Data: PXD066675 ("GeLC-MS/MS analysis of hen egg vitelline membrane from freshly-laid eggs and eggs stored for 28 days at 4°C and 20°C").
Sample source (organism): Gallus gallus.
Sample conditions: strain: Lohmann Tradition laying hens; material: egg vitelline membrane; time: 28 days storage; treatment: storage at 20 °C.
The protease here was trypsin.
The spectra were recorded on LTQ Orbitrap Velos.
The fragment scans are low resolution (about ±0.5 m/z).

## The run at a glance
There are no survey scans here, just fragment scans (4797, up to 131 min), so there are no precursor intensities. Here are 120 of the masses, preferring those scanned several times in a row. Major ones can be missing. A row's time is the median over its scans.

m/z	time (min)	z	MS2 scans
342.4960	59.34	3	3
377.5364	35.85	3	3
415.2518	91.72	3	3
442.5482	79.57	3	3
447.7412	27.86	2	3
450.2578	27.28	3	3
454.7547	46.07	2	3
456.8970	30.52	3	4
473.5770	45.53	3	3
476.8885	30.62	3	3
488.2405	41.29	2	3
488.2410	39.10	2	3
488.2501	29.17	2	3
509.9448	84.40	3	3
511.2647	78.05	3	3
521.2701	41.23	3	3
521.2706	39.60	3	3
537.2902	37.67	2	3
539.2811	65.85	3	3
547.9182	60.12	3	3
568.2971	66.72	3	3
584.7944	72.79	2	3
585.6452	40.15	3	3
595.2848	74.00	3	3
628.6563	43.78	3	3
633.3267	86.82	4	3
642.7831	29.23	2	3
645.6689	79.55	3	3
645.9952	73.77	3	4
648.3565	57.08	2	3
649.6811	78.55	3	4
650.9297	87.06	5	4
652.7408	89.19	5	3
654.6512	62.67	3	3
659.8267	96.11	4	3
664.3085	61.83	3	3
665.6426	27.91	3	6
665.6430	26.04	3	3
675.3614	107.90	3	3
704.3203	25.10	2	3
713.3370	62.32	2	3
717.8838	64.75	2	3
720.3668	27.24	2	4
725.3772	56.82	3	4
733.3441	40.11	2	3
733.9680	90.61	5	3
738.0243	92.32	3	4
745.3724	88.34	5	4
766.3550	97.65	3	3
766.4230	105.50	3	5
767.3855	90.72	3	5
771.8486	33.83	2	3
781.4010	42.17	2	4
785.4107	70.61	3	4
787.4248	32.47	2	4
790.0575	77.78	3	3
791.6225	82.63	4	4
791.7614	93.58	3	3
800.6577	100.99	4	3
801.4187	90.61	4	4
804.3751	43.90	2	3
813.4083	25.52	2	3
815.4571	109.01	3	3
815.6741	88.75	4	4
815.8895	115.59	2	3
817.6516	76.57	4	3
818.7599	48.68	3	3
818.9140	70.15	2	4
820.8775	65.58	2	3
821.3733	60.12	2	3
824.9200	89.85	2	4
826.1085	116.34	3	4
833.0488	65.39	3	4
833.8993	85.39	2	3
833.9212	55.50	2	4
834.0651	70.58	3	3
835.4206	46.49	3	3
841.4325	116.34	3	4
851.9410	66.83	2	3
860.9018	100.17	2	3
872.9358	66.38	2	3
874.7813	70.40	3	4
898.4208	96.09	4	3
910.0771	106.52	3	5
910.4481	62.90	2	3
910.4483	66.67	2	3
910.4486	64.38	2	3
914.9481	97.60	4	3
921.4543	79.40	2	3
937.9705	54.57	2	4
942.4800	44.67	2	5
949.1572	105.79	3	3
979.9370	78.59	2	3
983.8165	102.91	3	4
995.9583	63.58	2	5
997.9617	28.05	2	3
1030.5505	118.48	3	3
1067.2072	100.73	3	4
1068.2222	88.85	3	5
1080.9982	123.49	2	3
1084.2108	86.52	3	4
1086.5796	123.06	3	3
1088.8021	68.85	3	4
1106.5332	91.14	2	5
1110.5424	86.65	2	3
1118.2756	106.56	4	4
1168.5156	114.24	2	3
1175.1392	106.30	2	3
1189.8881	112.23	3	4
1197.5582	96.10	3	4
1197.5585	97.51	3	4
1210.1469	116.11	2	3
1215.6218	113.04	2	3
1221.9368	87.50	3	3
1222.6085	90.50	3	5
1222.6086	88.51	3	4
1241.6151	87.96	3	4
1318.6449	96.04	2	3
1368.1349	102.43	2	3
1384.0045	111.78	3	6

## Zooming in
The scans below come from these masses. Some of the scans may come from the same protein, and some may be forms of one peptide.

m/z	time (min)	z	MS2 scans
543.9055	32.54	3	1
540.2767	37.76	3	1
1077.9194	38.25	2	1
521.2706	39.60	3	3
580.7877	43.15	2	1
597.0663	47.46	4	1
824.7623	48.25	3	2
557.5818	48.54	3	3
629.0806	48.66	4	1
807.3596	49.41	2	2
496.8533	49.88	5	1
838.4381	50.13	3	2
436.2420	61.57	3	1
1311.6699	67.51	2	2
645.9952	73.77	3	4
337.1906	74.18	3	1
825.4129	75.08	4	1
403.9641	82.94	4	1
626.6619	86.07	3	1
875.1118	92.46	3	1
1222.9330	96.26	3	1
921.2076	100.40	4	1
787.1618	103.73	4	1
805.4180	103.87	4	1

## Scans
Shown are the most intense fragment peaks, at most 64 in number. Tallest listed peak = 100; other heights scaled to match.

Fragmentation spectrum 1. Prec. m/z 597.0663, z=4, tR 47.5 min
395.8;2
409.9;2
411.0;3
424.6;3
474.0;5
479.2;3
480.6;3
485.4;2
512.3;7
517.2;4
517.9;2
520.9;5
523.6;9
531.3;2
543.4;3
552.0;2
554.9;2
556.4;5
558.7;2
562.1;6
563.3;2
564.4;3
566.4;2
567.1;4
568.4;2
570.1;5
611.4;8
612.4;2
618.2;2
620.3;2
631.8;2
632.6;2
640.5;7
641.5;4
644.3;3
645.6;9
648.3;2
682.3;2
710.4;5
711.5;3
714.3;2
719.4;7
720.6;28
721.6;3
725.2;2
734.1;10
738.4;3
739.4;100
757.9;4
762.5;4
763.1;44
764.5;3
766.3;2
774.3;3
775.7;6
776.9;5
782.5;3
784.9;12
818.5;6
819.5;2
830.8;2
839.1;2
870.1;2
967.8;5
Fragment ions: y_4 512.3, y_5 +V 611.4, y_6 +V 710.4, y_12 2+ 720.6, y_13 3+ +Q 523.6, y_17 3+ 645.6, y_20 3+ +GSH 739.4, y_21 3+ +A 763.1, b_7 648.3, b_8 +A 719.4, b_9 +V 818.5, y_5 M+1 612.4, b_9 M+1 819.5
First choice: VAGSHPVAVQC[Carbamidomethyl]QEAQLVVTVHR (confidence 0.99)
Protein: Zona pellucida sperm-binding protein 3 (ZP3, P79762)

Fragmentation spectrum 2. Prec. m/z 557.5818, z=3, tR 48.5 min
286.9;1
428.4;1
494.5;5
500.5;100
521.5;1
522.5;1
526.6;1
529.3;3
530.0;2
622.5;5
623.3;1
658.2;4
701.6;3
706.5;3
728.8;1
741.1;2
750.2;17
Fragment ions: y_9 2+ 529.3, y_10 2+ +W 622.5, y_11 2+ +A 658.2, y_13 2+ +PS 750.2, y_13 3+ 500.5
First choice: GDPSAWSWGAEAH[Carbamidomethyl]SR (confidence 0.25); or GDPSAWSWGAE[Carbamidomethyl]AHSR (confidence 0.15)
Protein: Zona pellucida sperm-binding protein 3 (ZP3, P79762), if the peptide is right

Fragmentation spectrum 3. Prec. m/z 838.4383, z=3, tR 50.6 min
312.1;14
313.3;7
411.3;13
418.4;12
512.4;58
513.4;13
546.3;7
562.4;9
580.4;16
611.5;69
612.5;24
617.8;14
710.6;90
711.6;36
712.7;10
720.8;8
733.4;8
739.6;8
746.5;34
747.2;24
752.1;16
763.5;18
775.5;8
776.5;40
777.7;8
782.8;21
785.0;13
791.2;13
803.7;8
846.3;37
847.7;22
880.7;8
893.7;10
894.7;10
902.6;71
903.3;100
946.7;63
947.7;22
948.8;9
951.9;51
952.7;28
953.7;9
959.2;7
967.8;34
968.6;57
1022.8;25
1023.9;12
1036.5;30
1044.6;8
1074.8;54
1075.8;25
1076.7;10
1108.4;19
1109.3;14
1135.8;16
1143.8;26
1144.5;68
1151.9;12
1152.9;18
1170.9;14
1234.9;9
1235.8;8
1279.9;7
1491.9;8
Compared with scan 1, the neutral mass is about 128.06 Da heavier. Recurring here: that scan's y_4, y_5, y_6 and y_12 2+. Shifted by that mass: scan 1's b_7 to 776.5 (b_8 here), b_8 to 847.7 (b_9 here), b_9 to 946.7 (b_10 here).
Fragment ions: y_2 +HR 312.1, y_3 +V 411.3, y_4 +T 512.4, y_5 +V 611.5, y_6 +V 710.6, y_8 +QL 951.9, y_9 +A 1022.8, y_10 +E 1151.9, y_11 +Q 1279.9, y_12 2+ +C[Carbamidomethyl] 720.8, y_17 2+ 967.8, y_18 2+ +H 1036.5, y_20 2+ +GS 1108.4, y_21 2+ +A 1143.8, b_6 580.4, b_8 +PV 776.5, b_9 +A 847.7, b_10 +V 946.7, b_11 +Q 1074.8, b_12 +C[Carbamidomethyl] 1234.9, b_12 2+ 617.8, b_14 +QE 1491.9, b_14 2+ 746.5, b_16 2+ +AQ 846.3, b_17 2+ +L 902.6, b_6-H2O 562.4, b_17-H2O 2+ 893.7, y_4 M+1 513.4, y_5 M+1 612.5, y_6 M+1 711.6, b_8 M+1 777.7, b_10 M+1 947.7, y_8 M+1 952.7, y_9 M+1 1023.9, b_11 M+1 1075.8, b_12 M+1 1235.8
First choice: [Carbamidomethyl]-AVAGSHPVAVQC[Carbamidomethyl]QEAQLVVTVHR (confidence 0.60); or AVAGSH[Carbamidomethyl]PVAVQC[Carbamidomethyl]QEAQLVVTVHR (confidence 0.05)
Protein: Zona pellucida sperm-binding protein 3 (ZP3, P79762), if the peptide is right

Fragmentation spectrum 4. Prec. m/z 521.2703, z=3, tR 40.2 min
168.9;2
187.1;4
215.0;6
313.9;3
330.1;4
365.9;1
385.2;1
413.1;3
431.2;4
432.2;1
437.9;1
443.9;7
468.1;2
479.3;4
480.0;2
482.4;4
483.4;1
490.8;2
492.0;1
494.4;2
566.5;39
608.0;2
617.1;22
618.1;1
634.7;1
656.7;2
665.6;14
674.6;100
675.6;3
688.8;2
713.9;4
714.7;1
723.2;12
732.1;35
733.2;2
Fragment ions: y_8 2+ 479.3, y_10 2+ +SS 566.5, y_11 2+ +T 617.1, y_12 2+ +D 674.6, y_13 2+ +D 732.1, b_2 +VD 215.0, b_3 +D 330.1, b_4 +T 431.2, b_4-H2O 413.1, a_2 187.1, y_12-H2O 2+ or y_12-NH3 2+ 665.6, y_13-H2O 2+ or y_13-NH3 2+ 723.2, b_4 M+1 432.2
First choice: VDDTSSAFITPRPR (confidence 0.99)
Protein: Zona pellucida sperm-binding protein 3 (ZP3, P79762)

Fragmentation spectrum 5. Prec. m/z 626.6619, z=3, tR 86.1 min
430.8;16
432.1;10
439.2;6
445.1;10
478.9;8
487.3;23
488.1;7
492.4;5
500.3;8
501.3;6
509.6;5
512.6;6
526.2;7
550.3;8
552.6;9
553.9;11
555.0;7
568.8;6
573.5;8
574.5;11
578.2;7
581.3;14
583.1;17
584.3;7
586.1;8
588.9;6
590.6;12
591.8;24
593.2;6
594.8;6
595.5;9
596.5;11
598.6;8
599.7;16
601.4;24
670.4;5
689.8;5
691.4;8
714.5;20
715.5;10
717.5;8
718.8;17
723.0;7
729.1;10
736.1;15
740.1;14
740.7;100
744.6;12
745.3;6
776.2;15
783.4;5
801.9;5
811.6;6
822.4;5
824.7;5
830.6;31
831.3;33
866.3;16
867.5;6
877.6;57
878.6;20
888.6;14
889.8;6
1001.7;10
Fragment ions: y_4 500.3, y_5 +T 601.4, y_6 +I 714.5, y_7 +Y 877.6, y_9 2+ +LI 552.6, y_12 2+ +NRN 744.6, y_14 2+ +GD 830.6, b_8 888.6, b_8 2+ 445.1, b_9 +I 1001.7, b_10 2+ +Y 583.1, y_6 M+1 715.5, y_7 M+1 878.6
First choice: FAGDNRNLIYITCHLK (confidence 0.99)
Protein: Zona pellucida sperm-binding protein 3 (ZP3, P79762)

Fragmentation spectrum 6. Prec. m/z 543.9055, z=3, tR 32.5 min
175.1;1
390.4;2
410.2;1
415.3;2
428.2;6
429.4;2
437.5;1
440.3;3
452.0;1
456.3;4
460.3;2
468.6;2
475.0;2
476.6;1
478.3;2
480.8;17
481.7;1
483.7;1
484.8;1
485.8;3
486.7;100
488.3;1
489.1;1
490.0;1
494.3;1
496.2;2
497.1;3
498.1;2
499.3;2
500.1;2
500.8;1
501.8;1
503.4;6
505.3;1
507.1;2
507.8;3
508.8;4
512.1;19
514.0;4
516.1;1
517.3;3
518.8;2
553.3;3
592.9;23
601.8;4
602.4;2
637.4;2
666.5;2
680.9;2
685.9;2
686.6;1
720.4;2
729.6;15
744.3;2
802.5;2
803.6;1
Fragment ions: none made
First choice: not identified

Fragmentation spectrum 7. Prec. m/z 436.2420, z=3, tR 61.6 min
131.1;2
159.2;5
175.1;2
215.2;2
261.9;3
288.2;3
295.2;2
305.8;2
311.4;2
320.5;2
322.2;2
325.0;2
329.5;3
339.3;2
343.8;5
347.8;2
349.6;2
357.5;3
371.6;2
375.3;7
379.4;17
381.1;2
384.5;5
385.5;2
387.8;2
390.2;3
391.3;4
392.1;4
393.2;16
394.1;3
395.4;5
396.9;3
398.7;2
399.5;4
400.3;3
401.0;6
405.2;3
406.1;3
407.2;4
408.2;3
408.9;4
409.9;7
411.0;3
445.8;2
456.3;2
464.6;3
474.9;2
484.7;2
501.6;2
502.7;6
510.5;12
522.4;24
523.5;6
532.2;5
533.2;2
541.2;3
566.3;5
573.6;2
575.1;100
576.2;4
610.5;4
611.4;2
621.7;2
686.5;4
Fragment ions: y_1 +R 175.1, y_3 +SL 375.3, y_4 +F 522.4, y_9 2+ 575.1, b_2 +SA 159.2, b_6 686.5, b_7 2+ +V 393.2, a_2 131.1, b_9 2+ or y_8 2+ 510.5, y_4 M+1 523.5
First choice: SAEERLVFSLR (confidence 0.99)
Protein: Zona pellucida sperm-binding protein 3 (ZP3, P79762)

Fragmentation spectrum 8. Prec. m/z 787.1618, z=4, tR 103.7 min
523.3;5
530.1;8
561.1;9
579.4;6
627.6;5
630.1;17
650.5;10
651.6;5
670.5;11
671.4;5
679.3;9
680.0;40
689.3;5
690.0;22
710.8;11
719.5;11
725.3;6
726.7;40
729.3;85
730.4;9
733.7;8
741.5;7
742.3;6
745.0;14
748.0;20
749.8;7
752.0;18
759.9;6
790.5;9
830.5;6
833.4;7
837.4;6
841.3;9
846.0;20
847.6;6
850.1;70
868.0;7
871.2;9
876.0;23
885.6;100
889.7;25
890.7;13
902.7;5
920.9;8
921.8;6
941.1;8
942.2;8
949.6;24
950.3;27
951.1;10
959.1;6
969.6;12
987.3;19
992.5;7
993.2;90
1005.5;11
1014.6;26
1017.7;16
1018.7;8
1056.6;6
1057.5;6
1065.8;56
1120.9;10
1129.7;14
Fragment ions: y_6 650.5, y_10 2+ 579.4, y_13 2+ +VVT 729.3, y_17 2+ 949.6, b_6 523.3, b_8 +PV 719.5, b_9 +A 790.5, b_10 +V 889.7, b_11 +Q 1017.7, b_14 2+ +CQE 689.3, y_6 M+1 651.6, b_10 M+1 890.7, b_11 M+1 1018.7
First choice: AVAGSHPVAVQCQEAQLVVTVHRDLFGTGR (confidence 0.99)
Protein: Zona pellucida sperm-binding protein 3 (ZP3, P79762)

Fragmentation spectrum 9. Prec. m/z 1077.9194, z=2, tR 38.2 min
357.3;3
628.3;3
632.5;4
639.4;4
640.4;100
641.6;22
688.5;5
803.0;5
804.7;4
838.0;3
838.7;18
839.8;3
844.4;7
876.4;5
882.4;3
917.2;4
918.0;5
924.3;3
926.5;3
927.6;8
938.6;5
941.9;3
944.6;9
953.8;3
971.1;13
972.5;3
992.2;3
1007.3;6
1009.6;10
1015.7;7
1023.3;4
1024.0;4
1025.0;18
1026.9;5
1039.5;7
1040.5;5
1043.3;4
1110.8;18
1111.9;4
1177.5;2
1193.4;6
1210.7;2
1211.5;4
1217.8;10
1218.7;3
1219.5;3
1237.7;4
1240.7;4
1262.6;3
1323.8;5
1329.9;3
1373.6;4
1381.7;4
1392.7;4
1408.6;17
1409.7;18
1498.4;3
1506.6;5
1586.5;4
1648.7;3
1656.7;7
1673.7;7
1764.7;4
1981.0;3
Fragment ions: none made
First choice: unidentified

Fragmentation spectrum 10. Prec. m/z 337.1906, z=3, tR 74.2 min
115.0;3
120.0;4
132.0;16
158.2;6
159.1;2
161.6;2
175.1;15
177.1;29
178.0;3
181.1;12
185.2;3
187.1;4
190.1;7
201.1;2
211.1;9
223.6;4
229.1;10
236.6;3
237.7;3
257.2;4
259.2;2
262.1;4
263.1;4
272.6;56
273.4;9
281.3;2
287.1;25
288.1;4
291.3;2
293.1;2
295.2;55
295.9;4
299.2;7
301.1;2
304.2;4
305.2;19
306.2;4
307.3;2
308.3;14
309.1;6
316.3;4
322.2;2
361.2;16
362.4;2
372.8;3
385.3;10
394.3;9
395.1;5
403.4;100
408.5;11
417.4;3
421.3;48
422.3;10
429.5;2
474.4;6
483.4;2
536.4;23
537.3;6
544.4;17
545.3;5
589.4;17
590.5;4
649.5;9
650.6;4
Fragment ions: y_1 +R 175.1, y_2 +F 322.2, y_3 +V 421.3, y_3 2+ 211.1, y_4 +D 536.4, y_5 +I 649.5, y_6 2+ +R 403.4, b_2 +[Carbamidomethyl]-FR 361.2, b_2 2+ 181.1, b_3 +I 474.4, b_4 +D 589.4, b_4 2+ 295.2, y_1-NH3 158.2, y_2-H2O 304.2, y_2-NH3 305.2, y_6-H2O 2+ 394.3, a_1 177.1, imm. F 120.0, b_2 M+1 362.4, y_3 M+1 422.3, y_4 M+1 537.3, b_4 M+1 590.5, y_5 M+1 650.6
First choice: [Carbamidomethyl]-FRIDVFR (confidence 0.85)
Protein: Zona pellucida sperm-binding protein 3 (ZP3, P79762)

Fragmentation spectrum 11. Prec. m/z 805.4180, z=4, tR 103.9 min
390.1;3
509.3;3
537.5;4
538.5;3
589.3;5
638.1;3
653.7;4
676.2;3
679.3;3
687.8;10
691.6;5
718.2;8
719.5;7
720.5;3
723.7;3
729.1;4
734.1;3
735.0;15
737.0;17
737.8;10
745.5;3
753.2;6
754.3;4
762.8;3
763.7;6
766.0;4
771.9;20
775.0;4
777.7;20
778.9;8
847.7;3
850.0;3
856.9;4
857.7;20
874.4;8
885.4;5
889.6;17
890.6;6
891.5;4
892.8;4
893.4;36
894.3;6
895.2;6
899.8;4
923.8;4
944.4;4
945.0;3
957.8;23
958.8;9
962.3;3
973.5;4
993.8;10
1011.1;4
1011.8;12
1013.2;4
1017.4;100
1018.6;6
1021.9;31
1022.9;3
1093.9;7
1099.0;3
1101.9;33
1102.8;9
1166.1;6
Fragment ions: y_4 390.1, y_12 2+ 687.8, y_13 2+ +V 737.0, y_15 2+ +QL 857.7, y_16 2+ +A 893.4, y_17 2+ +E 957.8, y_18 2+ +Q 1021.9, y_19 2+ +C[Carbamidomethyl] 1101.9, y_19 3+ 735.0, y_20 3+ +Q 777.7, b_8 719.5, b_10 +AV 889.6, b_8 M+1 720.5, b_10 M+1 890.6
First choice: AVAGSHPVAVQC[Carbamidomethyl]QEAQLVVTVH[Oxidation]RDLFGTGR (confidence 0.65)
Protein: Zona pellucida sperm-binding protein 3 (ZP3, P79762), if the peptide is right

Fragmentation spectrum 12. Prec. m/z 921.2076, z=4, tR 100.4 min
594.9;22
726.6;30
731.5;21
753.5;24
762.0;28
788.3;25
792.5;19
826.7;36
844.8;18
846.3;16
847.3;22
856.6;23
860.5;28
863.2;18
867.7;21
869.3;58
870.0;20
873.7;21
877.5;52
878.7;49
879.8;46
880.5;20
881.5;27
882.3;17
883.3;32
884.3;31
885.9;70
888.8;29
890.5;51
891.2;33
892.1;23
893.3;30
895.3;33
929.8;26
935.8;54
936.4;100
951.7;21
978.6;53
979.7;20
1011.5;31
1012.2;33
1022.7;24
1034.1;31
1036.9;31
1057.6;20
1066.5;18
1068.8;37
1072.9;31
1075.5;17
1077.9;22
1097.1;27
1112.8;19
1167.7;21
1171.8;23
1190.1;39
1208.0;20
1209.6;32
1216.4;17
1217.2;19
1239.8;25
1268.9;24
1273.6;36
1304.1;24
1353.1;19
Fragment ions: y_7 877.5, y_8 +T 978.6, b_14 2+ 726.6, b_15 2+ +A 762.0, b_17 2+ +GL 847.3, b_21 3+ 731.5, b_24 3+ +SVV 826.7, b_25 3+ +Q 869.3, b_26 2+ +V 1353.1, y_7-NH3 860.5, y_8 M+1 979.7
First choice: HSSLNAAHNTVTFAAGLH[Oxidation]EC[Carbamidomethyl]GSVVQVTPDTLIYR (confidence 0.20); or HSSLNAAH[Oxidation]NTVTFAAGLHEC[Carbamidomethyl]GSVVQVTPDTLIYR (confidence 0.05); or H[Oxidation]SSLNAAHNTVTFAAGLHEC[Carbamidomethyl]GSVVQVTPDTLIYR (confidence 0.05)
Protein: Zona pellucida sperm-binding protein 3 (ZP3, P79762), if the peptide is right

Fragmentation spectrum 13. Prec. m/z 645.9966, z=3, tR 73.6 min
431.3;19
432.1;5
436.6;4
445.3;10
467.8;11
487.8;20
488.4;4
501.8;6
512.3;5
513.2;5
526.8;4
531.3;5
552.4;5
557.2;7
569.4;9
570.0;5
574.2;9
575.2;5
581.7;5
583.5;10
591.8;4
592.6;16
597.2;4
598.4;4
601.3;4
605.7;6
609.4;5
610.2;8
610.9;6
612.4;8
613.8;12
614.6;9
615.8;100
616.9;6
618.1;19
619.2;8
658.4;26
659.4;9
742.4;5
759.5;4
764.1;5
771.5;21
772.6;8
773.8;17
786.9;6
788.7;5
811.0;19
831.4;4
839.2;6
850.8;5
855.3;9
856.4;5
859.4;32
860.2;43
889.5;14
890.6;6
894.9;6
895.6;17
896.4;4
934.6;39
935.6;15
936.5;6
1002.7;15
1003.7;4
Fragment ions: y_5 658.4, y_6 +I 771.5, y_7 +Y 934.6, y_7 2+ 467.8, y_12 2+ 773.8, y_14 2+ +GD 859.4, b_8 889.5, b_8 2+ 445.3, b_9 2+ +I 501.8, b_10 2+ +Y 583.5, y_5 M+1 659.4, y_6 M+1 772.6, b_8 M+1 890.6, y_7 M+1 935.6
First choice: FAGDDRNLIYITC[Carbamidomethyl]HLK (confidence 0.99)
Protein: Zona pellucida sperm-binding protein 3 (ZP3, P79762) (or a close relative)

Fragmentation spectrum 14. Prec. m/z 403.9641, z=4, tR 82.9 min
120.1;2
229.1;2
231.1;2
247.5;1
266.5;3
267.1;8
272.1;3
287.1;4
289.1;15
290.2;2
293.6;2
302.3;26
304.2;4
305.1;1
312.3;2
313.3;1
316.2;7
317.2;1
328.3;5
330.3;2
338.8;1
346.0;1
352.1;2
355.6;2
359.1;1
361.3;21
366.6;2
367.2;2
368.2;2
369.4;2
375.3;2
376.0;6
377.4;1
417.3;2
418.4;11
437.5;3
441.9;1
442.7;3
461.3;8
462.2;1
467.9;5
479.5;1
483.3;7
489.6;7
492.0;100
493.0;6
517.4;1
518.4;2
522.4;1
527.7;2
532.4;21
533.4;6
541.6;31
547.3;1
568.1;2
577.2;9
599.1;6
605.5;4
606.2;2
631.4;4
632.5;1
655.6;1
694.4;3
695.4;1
Fragment ions: y_2 +NR 289.1, y_4 +GD 461.3, y_7 2+ +RFA 418.4, y_8 2+ +F 492.0, y_10 2+ +DV 599.1, b_2 +FR 304.2, b_5 +IDV 631.4, b_5 2+ 316.2, b_7 2+ +FR 467.9, b_9 2+ +FA 577.2, b_10 2+ +G 605.5, b_4 2+ or y_5 2+ 267.1, y_9 3+ or b_8 3+ 361.3, b_4 or y_5 532.4, b_8 2+ or y_9 2+ 541.6, y_4 M+1 462.2, b_5 M+1 632.5
First choice: FRIDVFRFAGDNR (confidence 0.99)
Protein: Zona pellucida sperm-binding protein 3 (ZP3, P79762)

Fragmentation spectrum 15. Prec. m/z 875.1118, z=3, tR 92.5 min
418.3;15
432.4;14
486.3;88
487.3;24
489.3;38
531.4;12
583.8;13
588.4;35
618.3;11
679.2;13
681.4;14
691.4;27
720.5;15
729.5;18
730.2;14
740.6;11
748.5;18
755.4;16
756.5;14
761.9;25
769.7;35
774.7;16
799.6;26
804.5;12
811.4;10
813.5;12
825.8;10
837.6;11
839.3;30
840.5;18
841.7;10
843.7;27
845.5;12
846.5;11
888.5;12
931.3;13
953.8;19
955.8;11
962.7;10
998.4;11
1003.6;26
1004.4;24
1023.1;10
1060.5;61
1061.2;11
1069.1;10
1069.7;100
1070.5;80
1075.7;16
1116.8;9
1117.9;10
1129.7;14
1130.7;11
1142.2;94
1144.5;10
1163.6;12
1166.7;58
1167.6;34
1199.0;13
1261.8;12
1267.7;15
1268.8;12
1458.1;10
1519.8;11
Fragment ions: none made
First choice: not identified

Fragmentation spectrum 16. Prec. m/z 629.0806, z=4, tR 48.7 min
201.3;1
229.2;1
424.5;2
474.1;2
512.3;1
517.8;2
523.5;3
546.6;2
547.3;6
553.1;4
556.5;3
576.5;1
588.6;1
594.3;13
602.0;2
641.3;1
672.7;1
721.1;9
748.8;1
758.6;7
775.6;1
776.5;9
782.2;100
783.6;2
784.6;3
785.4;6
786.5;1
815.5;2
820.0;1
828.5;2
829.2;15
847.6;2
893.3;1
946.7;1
Fragment ions: y_13 2+ 784.6, y_13 3+ 523.5, y_14 3+ +V 556.5, b_8 776.5, b_9 +A 847.6, b_15 2+ 782.2, y_5-NH3 594.3, b_8-H2O 758.6
First choice: [Carbamidomethyl]-AVAGSHPVAVQC[Carbamidomethyl]QEAQLVVTVHR (confidence 0.20); or AVAGSH[Carbamidomethyl]PVAVQC[Carbamidomethyl]QEAQLVVTVHR (confidence 0.15)
Protein: Zona pellucida sperm-binding protein 3 (ZP3, P79762), if the peptide is right

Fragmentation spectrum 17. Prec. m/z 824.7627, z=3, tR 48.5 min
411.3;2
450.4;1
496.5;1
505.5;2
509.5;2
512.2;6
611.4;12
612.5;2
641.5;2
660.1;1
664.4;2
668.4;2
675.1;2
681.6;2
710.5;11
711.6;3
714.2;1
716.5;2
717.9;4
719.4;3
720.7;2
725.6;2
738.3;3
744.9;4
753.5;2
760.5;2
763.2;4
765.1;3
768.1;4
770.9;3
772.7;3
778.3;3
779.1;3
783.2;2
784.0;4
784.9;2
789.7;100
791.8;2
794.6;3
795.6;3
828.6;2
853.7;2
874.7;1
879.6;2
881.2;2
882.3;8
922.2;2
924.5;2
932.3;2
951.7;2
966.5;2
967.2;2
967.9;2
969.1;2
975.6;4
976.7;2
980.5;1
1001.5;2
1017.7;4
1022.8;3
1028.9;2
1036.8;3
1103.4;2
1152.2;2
Fragment ions: none made
First choice: unidentified

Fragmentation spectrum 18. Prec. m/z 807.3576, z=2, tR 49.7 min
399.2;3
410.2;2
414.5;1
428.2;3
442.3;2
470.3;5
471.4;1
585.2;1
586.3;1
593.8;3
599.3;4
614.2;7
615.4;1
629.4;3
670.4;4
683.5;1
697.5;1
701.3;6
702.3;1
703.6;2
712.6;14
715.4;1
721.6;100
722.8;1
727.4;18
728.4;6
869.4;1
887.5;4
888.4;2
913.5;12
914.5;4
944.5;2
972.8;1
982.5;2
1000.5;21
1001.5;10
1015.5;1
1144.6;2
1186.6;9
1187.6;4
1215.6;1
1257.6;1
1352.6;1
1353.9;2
Fragment ions: y_3 +HSR 399.2, y_4 +A 470.3, y_5 +E 599.3, y_6 +A 670.4, y_7 +G 727.4, y_8 +W 913.5, y_9 +S 1000.5, y_10 +W 1186.6, y_10 2+ 593.8, y_11 2+ +A 629.4, y_13 2+ +PS 721.6, b_5 428.2, b_6 +W 614.2, b_7 +S 701.3, b_8 +W 887.5, b_10 +GA 1015.5, b_12 +EA 1215.6, y_13-H2O 2+ 712.6, y_4 M+1 471.4, b_6 M+1 615.4, b_7 M+1 702.3, y_7 M+1 728.4, b_8 M+1 888.4, y_8 M+1 914.5, y_9 M+1 1001.5
First choice: GDPSAWSWGAEAHSR (confidence 0.99)
Protein: Zona pellucida sperm-binding protein 3 (ZP3, P79762)

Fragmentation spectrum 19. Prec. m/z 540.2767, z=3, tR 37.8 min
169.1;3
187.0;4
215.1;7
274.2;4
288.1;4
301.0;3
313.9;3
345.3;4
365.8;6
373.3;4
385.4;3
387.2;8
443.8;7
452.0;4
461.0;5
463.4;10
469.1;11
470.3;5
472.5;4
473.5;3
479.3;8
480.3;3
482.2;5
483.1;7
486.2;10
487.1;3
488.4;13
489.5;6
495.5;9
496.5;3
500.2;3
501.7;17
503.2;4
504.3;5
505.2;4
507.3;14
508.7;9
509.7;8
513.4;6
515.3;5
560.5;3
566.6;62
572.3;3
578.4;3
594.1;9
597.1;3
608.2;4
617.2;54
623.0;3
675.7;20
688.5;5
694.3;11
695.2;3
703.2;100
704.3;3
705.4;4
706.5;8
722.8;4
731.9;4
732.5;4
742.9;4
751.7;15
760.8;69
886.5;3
Compared with scan 4, this peptide measures about 57.02 Da heavier. The peaks in common include that scan's b_2, y_8 2+, y_10 2+ and y_11 2+. Shifted by that mass, divided by the ion's charge: that scan's b_3 to 387.2, y_12 2+ to 703.2, y_13 2+ to 760.8.
Fragment ions: y_7 886.5, y_7 2+ 443.8, y_8 2+ +A 479.3, y_10 2+ +SS 566.6, y_11 2+ +T 617.2, y_12 2+ +D[Carbamidomethyl] 703.2, y_12 3+ 469.1, y_13 2+ +D 760.8, b_2 +VD 215.1, b_3 +D[Carbamidomethyl] 387.2, y_13-H2O 2+ 751.7, b_4 or b_9-H2O 2+ 488.4, y_4-H2O or y_13 3+ 507.3, y_12-H2O 2+ or y_12-NH3 2+ 694.3
First choice: VDD[Carbamidomethyl]TSSAFITPRPR (confidence 0.75)
Protein: Zona pellucida sperm-binding protein 3 (ZP3, P79762), if the peptide is right

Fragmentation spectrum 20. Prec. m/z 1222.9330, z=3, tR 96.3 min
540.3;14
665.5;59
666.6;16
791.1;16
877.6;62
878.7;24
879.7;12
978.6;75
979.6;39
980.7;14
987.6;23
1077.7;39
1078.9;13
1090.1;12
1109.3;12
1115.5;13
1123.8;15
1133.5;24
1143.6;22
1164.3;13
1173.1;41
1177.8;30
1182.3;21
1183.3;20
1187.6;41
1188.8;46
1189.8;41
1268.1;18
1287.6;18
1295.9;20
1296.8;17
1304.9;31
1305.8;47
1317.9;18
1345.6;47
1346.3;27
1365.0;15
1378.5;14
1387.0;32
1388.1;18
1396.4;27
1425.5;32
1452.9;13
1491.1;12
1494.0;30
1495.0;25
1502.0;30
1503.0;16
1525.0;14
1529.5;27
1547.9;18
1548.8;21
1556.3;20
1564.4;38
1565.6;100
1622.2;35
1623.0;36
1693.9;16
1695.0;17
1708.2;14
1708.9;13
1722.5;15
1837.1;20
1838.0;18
Fragment ions: y_5 665.5, y_7 +PD 877.6, y_8 +T 978.6, y_9 +V 1077.7, y_11 +VQ 1304.9, y_14 +GSV 1547.9, y_16 +EC[Carbamidomethyl] 1837.1, y_17 2+ +H 987.6, y_21 2+ 1143.6, y_23 2+ +TF 1268.1, y_29 2+ 1564.4, y_30 2+ +N[Deamidated] 1622.2, b_5 540.3, b_11 1133.5, b_14 +TFA 1452.9, b_16 2+ +AG 791.1, b_17 +L 1693.9, b_23 2+ 1182.3, b_25 2+ +VQ 1295.9, b_26 2+ +V 1345.6, b_29 2+ +TPD 1502.0, b_11-H2O 1115.5, b_22-H2O 2+ 1123.8, b_27-H2O 2+ or y_12-NH3 1387.0, y_5 M+1 666.6, y_7 M+1 878.7, y_8 M+1 979.6, y_9 M+1 1078.9, y_14 M+1 1548.8, b_17 M+1 1695.0, y_16 M+1 1838.0
First choice: HSSLN[Deamidated]AAHNTVTFAAGLHEC[Carbamidomethyl]GSVVQVTPDTLIYR (confidence 0.55); or HSSLNAAHN[Deamidated]TVTFAAGLHEC[Carbamidomethyl]GSVVQVTPDTLIYR (confidence 0.25)
Protein: Zona pellucida sperm-binding protein 3 (ZP3, P79762), if the peptide is right

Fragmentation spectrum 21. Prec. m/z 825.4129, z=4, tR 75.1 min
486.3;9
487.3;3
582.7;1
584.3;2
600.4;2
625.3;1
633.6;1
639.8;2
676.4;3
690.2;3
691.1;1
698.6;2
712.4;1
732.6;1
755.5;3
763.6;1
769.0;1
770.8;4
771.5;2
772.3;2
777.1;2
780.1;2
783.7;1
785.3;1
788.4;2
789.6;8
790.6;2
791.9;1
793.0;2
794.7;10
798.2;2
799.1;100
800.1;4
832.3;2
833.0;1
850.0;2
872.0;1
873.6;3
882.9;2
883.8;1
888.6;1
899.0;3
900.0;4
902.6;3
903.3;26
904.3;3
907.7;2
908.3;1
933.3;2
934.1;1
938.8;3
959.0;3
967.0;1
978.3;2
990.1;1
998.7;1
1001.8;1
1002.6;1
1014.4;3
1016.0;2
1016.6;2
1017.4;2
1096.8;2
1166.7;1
Fragment ions: y_4 486.3, y_6 +PD 698.6, y_7 +G 755.5, b_12 2+ 690.2, b_15 2+ +C[Carbamidomethyl]H[Oxidation]L 903.3
First choice: FAGDNRNLIYITC[Carbamidomethyl]H[Oxidation]LKVTPADQGPDPQNK (confidence 0.25)
Protein: Zona pellucida sperm-binding protein 3 (ZP3, P79762), if the peptide is right

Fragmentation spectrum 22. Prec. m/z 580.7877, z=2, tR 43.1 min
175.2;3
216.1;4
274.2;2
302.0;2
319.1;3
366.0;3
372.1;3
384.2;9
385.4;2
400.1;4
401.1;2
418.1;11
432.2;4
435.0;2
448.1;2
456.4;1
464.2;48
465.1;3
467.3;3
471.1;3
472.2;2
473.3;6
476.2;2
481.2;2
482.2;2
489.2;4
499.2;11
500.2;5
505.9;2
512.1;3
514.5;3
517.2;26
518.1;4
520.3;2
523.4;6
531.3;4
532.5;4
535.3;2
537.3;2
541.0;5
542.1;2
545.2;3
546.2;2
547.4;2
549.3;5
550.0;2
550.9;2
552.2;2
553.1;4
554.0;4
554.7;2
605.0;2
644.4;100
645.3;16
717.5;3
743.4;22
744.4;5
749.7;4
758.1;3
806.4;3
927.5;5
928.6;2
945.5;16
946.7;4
Fragment ions: y_1 +R 175.2, y_3 +GS 319.1, y_6 +PVE 644.4, y_7 +V 743.4, y_8 +W[Oxidation] 945.5, y_8 2+ 473.3, b_2 +NT 216.1, b_3 +W[Oxidation] 418.1, b_4 +V 517.2, y_8-H2O 927.5, y_8-H2O 2+ 464.2, b_3-H2O 400.1, b_4-H2O 499.2, a_4 489.2, b_4 M+1 518.1, y_6 M+1 645.3, y_7 M+1 744.4, y_8-H2O M+1 928.6, y_8 M+1 946.7
First choice: NTW[Oxidation]VPVEGSR (confidence 0.90)
Protein: Zona pellucida sperm-binding protein 3 (ZP3, P79762)

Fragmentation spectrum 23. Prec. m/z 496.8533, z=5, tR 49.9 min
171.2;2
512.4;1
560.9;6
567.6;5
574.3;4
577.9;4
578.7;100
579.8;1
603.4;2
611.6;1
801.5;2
Fragment ions: y_4 512.4, y_5 +V 611.6, b_2 +AV 171.2
First choice: AVAGSHPVAVQC[Carbamidomethyl]QEAQLVVTVHR with an aluminium ion in place of three protons (+23.958 Da); the site is not settled (confidence 0.40)
Protein: Zona pellucida sperm-binding protein 3 (ZP3, P79762), if the peptide is right

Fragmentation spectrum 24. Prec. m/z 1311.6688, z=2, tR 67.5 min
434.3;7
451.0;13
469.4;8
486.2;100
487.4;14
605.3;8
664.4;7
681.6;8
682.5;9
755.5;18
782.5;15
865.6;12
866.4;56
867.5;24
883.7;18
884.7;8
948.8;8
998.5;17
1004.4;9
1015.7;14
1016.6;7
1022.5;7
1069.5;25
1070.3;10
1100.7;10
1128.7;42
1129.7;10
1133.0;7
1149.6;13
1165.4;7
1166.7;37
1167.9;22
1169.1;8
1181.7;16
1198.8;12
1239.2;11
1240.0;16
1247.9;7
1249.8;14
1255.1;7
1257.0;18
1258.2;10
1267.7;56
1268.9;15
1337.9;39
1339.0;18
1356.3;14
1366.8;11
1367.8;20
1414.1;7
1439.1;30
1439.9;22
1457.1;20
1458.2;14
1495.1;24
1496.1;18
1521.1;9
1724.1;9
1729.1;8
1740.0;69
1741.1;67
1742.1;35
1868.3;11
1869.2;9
Fragment ions: y_4 486.2, y_7 +GPD 755.5, y_8 +Q 883.7, y_10 +AD 1069.5, y_11 +P 1166.7, y_12 +T 1267.7, y_13 +V 1366.8, y_14 +K 1495.1, y_22 2+ 1255.1, b_8 1015.7, b_9 +L 1128.7, b_10 +K 1257.0, b_12 +VT 1457.1, b_15 +PAD 1740.0, b_16 +Q 1868.3, b_21 2+ 1181.7, y_4-NH3 469.4, y_6-NH3 681.6, y_8-H2O 865.6, y_11-NH3 1149.6, b_11-H2O 1337.9, a_9 1100.7, y_9 or b_8-NH3 998.5, y_8 M+1 884.7, b_8 M+1 1016.6, b_9 M+1 1129.7, y_12 M+1 1268.9, b_11-H2O M+1 1339.0, b_12 M+1 1458.2, y_14 M+1 1496.1, b_15 M+1 1741.1, b_16 M+1 1869.2
First choice: NLIYITC[Carbamidomethyl]HLKVTPADQGPDPQNK (confidence 0.99)
Protein: Zona pellucida sperm-binding protein 3 (ZP3, P79762)

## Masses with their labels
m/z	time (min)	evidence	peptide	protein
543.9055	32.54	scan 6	not assigned	-
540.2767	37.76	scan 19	VDD[Carbamidomethyl]TSSAFITPRPR (uncertain)	ZP3, if the peptide is right
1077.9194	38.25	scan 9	not assigned	-
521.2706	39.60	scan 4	VDDTSSAFITPRPR	ZP3
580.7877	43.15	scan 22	NTW[Oxidation]VPVEGSR	ZP3
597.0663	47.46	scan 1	VAGSHPVAVQC[Carbamidomethyl]QEAQLVVTVHR	ZP3
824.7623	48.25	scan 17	not assigned	-
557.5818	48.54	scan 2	GDPSAWSWGAEAH[Carbamidomethyl]SR (only a guess)	ZP3, if the peptide is right
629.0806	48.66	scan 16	[Carbamidomethyl]-AVAGSHPVAVQC[Carbamidomethyl]QEAQLVVTVHR (only a guess)	ZP3, if the peptide is right
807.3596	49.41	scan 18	GDPSAWSWGAEAHSR	ZP3
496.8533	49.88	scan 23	AVAGSHPVAVQC[Carbamidomethyl]QEAQLVVTVHR + an aluminium ion in place of three protons (+23.958 Da) (site open) (only a guess)	ZP3, if the peptide is right
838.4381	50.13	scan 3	[Carbamidomethyl]-AVAGSHPVAVQC[Carbamidomethyl]QEAQLVVTVHR (uncertain)	ZP3, if the peptide is right
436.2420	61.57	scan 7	SAEERLVFSLR	ZP3
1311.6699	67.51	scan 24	NLIYITC[Carbamidomethyl]HLKVTPADQGPDPQNK	ZP3
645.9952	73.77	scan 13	FAGDDRNLIYITC[Carbamidomethyl]HLK	ZP3 (or a close relative)
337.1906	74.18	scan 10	[Carbamidomethyl]-FRIDVFR	ZP3
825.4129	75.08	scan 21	FAGDNRNLIYITC[Carbamidomethyl]H[Oxidation]LKVTPADQGPDPQNK (only a guess)	ZP3, if the peptide is right
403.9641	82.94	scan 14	FRIDVFRFAGDNR	ZP3
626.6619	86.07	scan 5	FAGDNRNLIYITCHLK	ZP3
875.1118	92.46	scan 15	not assigned	-
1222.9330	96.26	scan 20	HSSLN[Deamidated]AAHNTVTFAAGLHEC[Carbamidomethyl]GSVVQVTPDTLIYR (uncertain)	ZP3, if the peptide is right
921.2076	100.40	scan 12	HSSLNAAHNTVTFAAGLH[Oxidation]EC[Carbamidomethyl]GSVVQVTPDTLIYR (only a guess)	ZP3, if the peptide is right
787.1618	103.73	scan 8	AVAGSHPVAVQCQEAQLVVTVHRDLFGTGR	ZP3
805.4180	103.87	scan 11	AVAGSHPVAVQC[Carbamidomethyl]QEAQLVVTVH[Oxidation]RDLFGTGR (uncertain)	ZP3, if the peptide is right

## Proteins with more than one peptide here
- Scans 1, 4, 5, 7, 8, 10, 13, 14, 18, 22 and 24: 11 peptides of Zona pellucida sperm-binding protein 3 (ZP3, P79762). These scans cover residues 32-76, 177-187, 257-270, 276-311 and 320-329 of its 437 residues. 1 of the peptides could also come from a close relative. Scans 2, 3, 11, 12, 16, 19, 20, 21 and 23 may belong here too.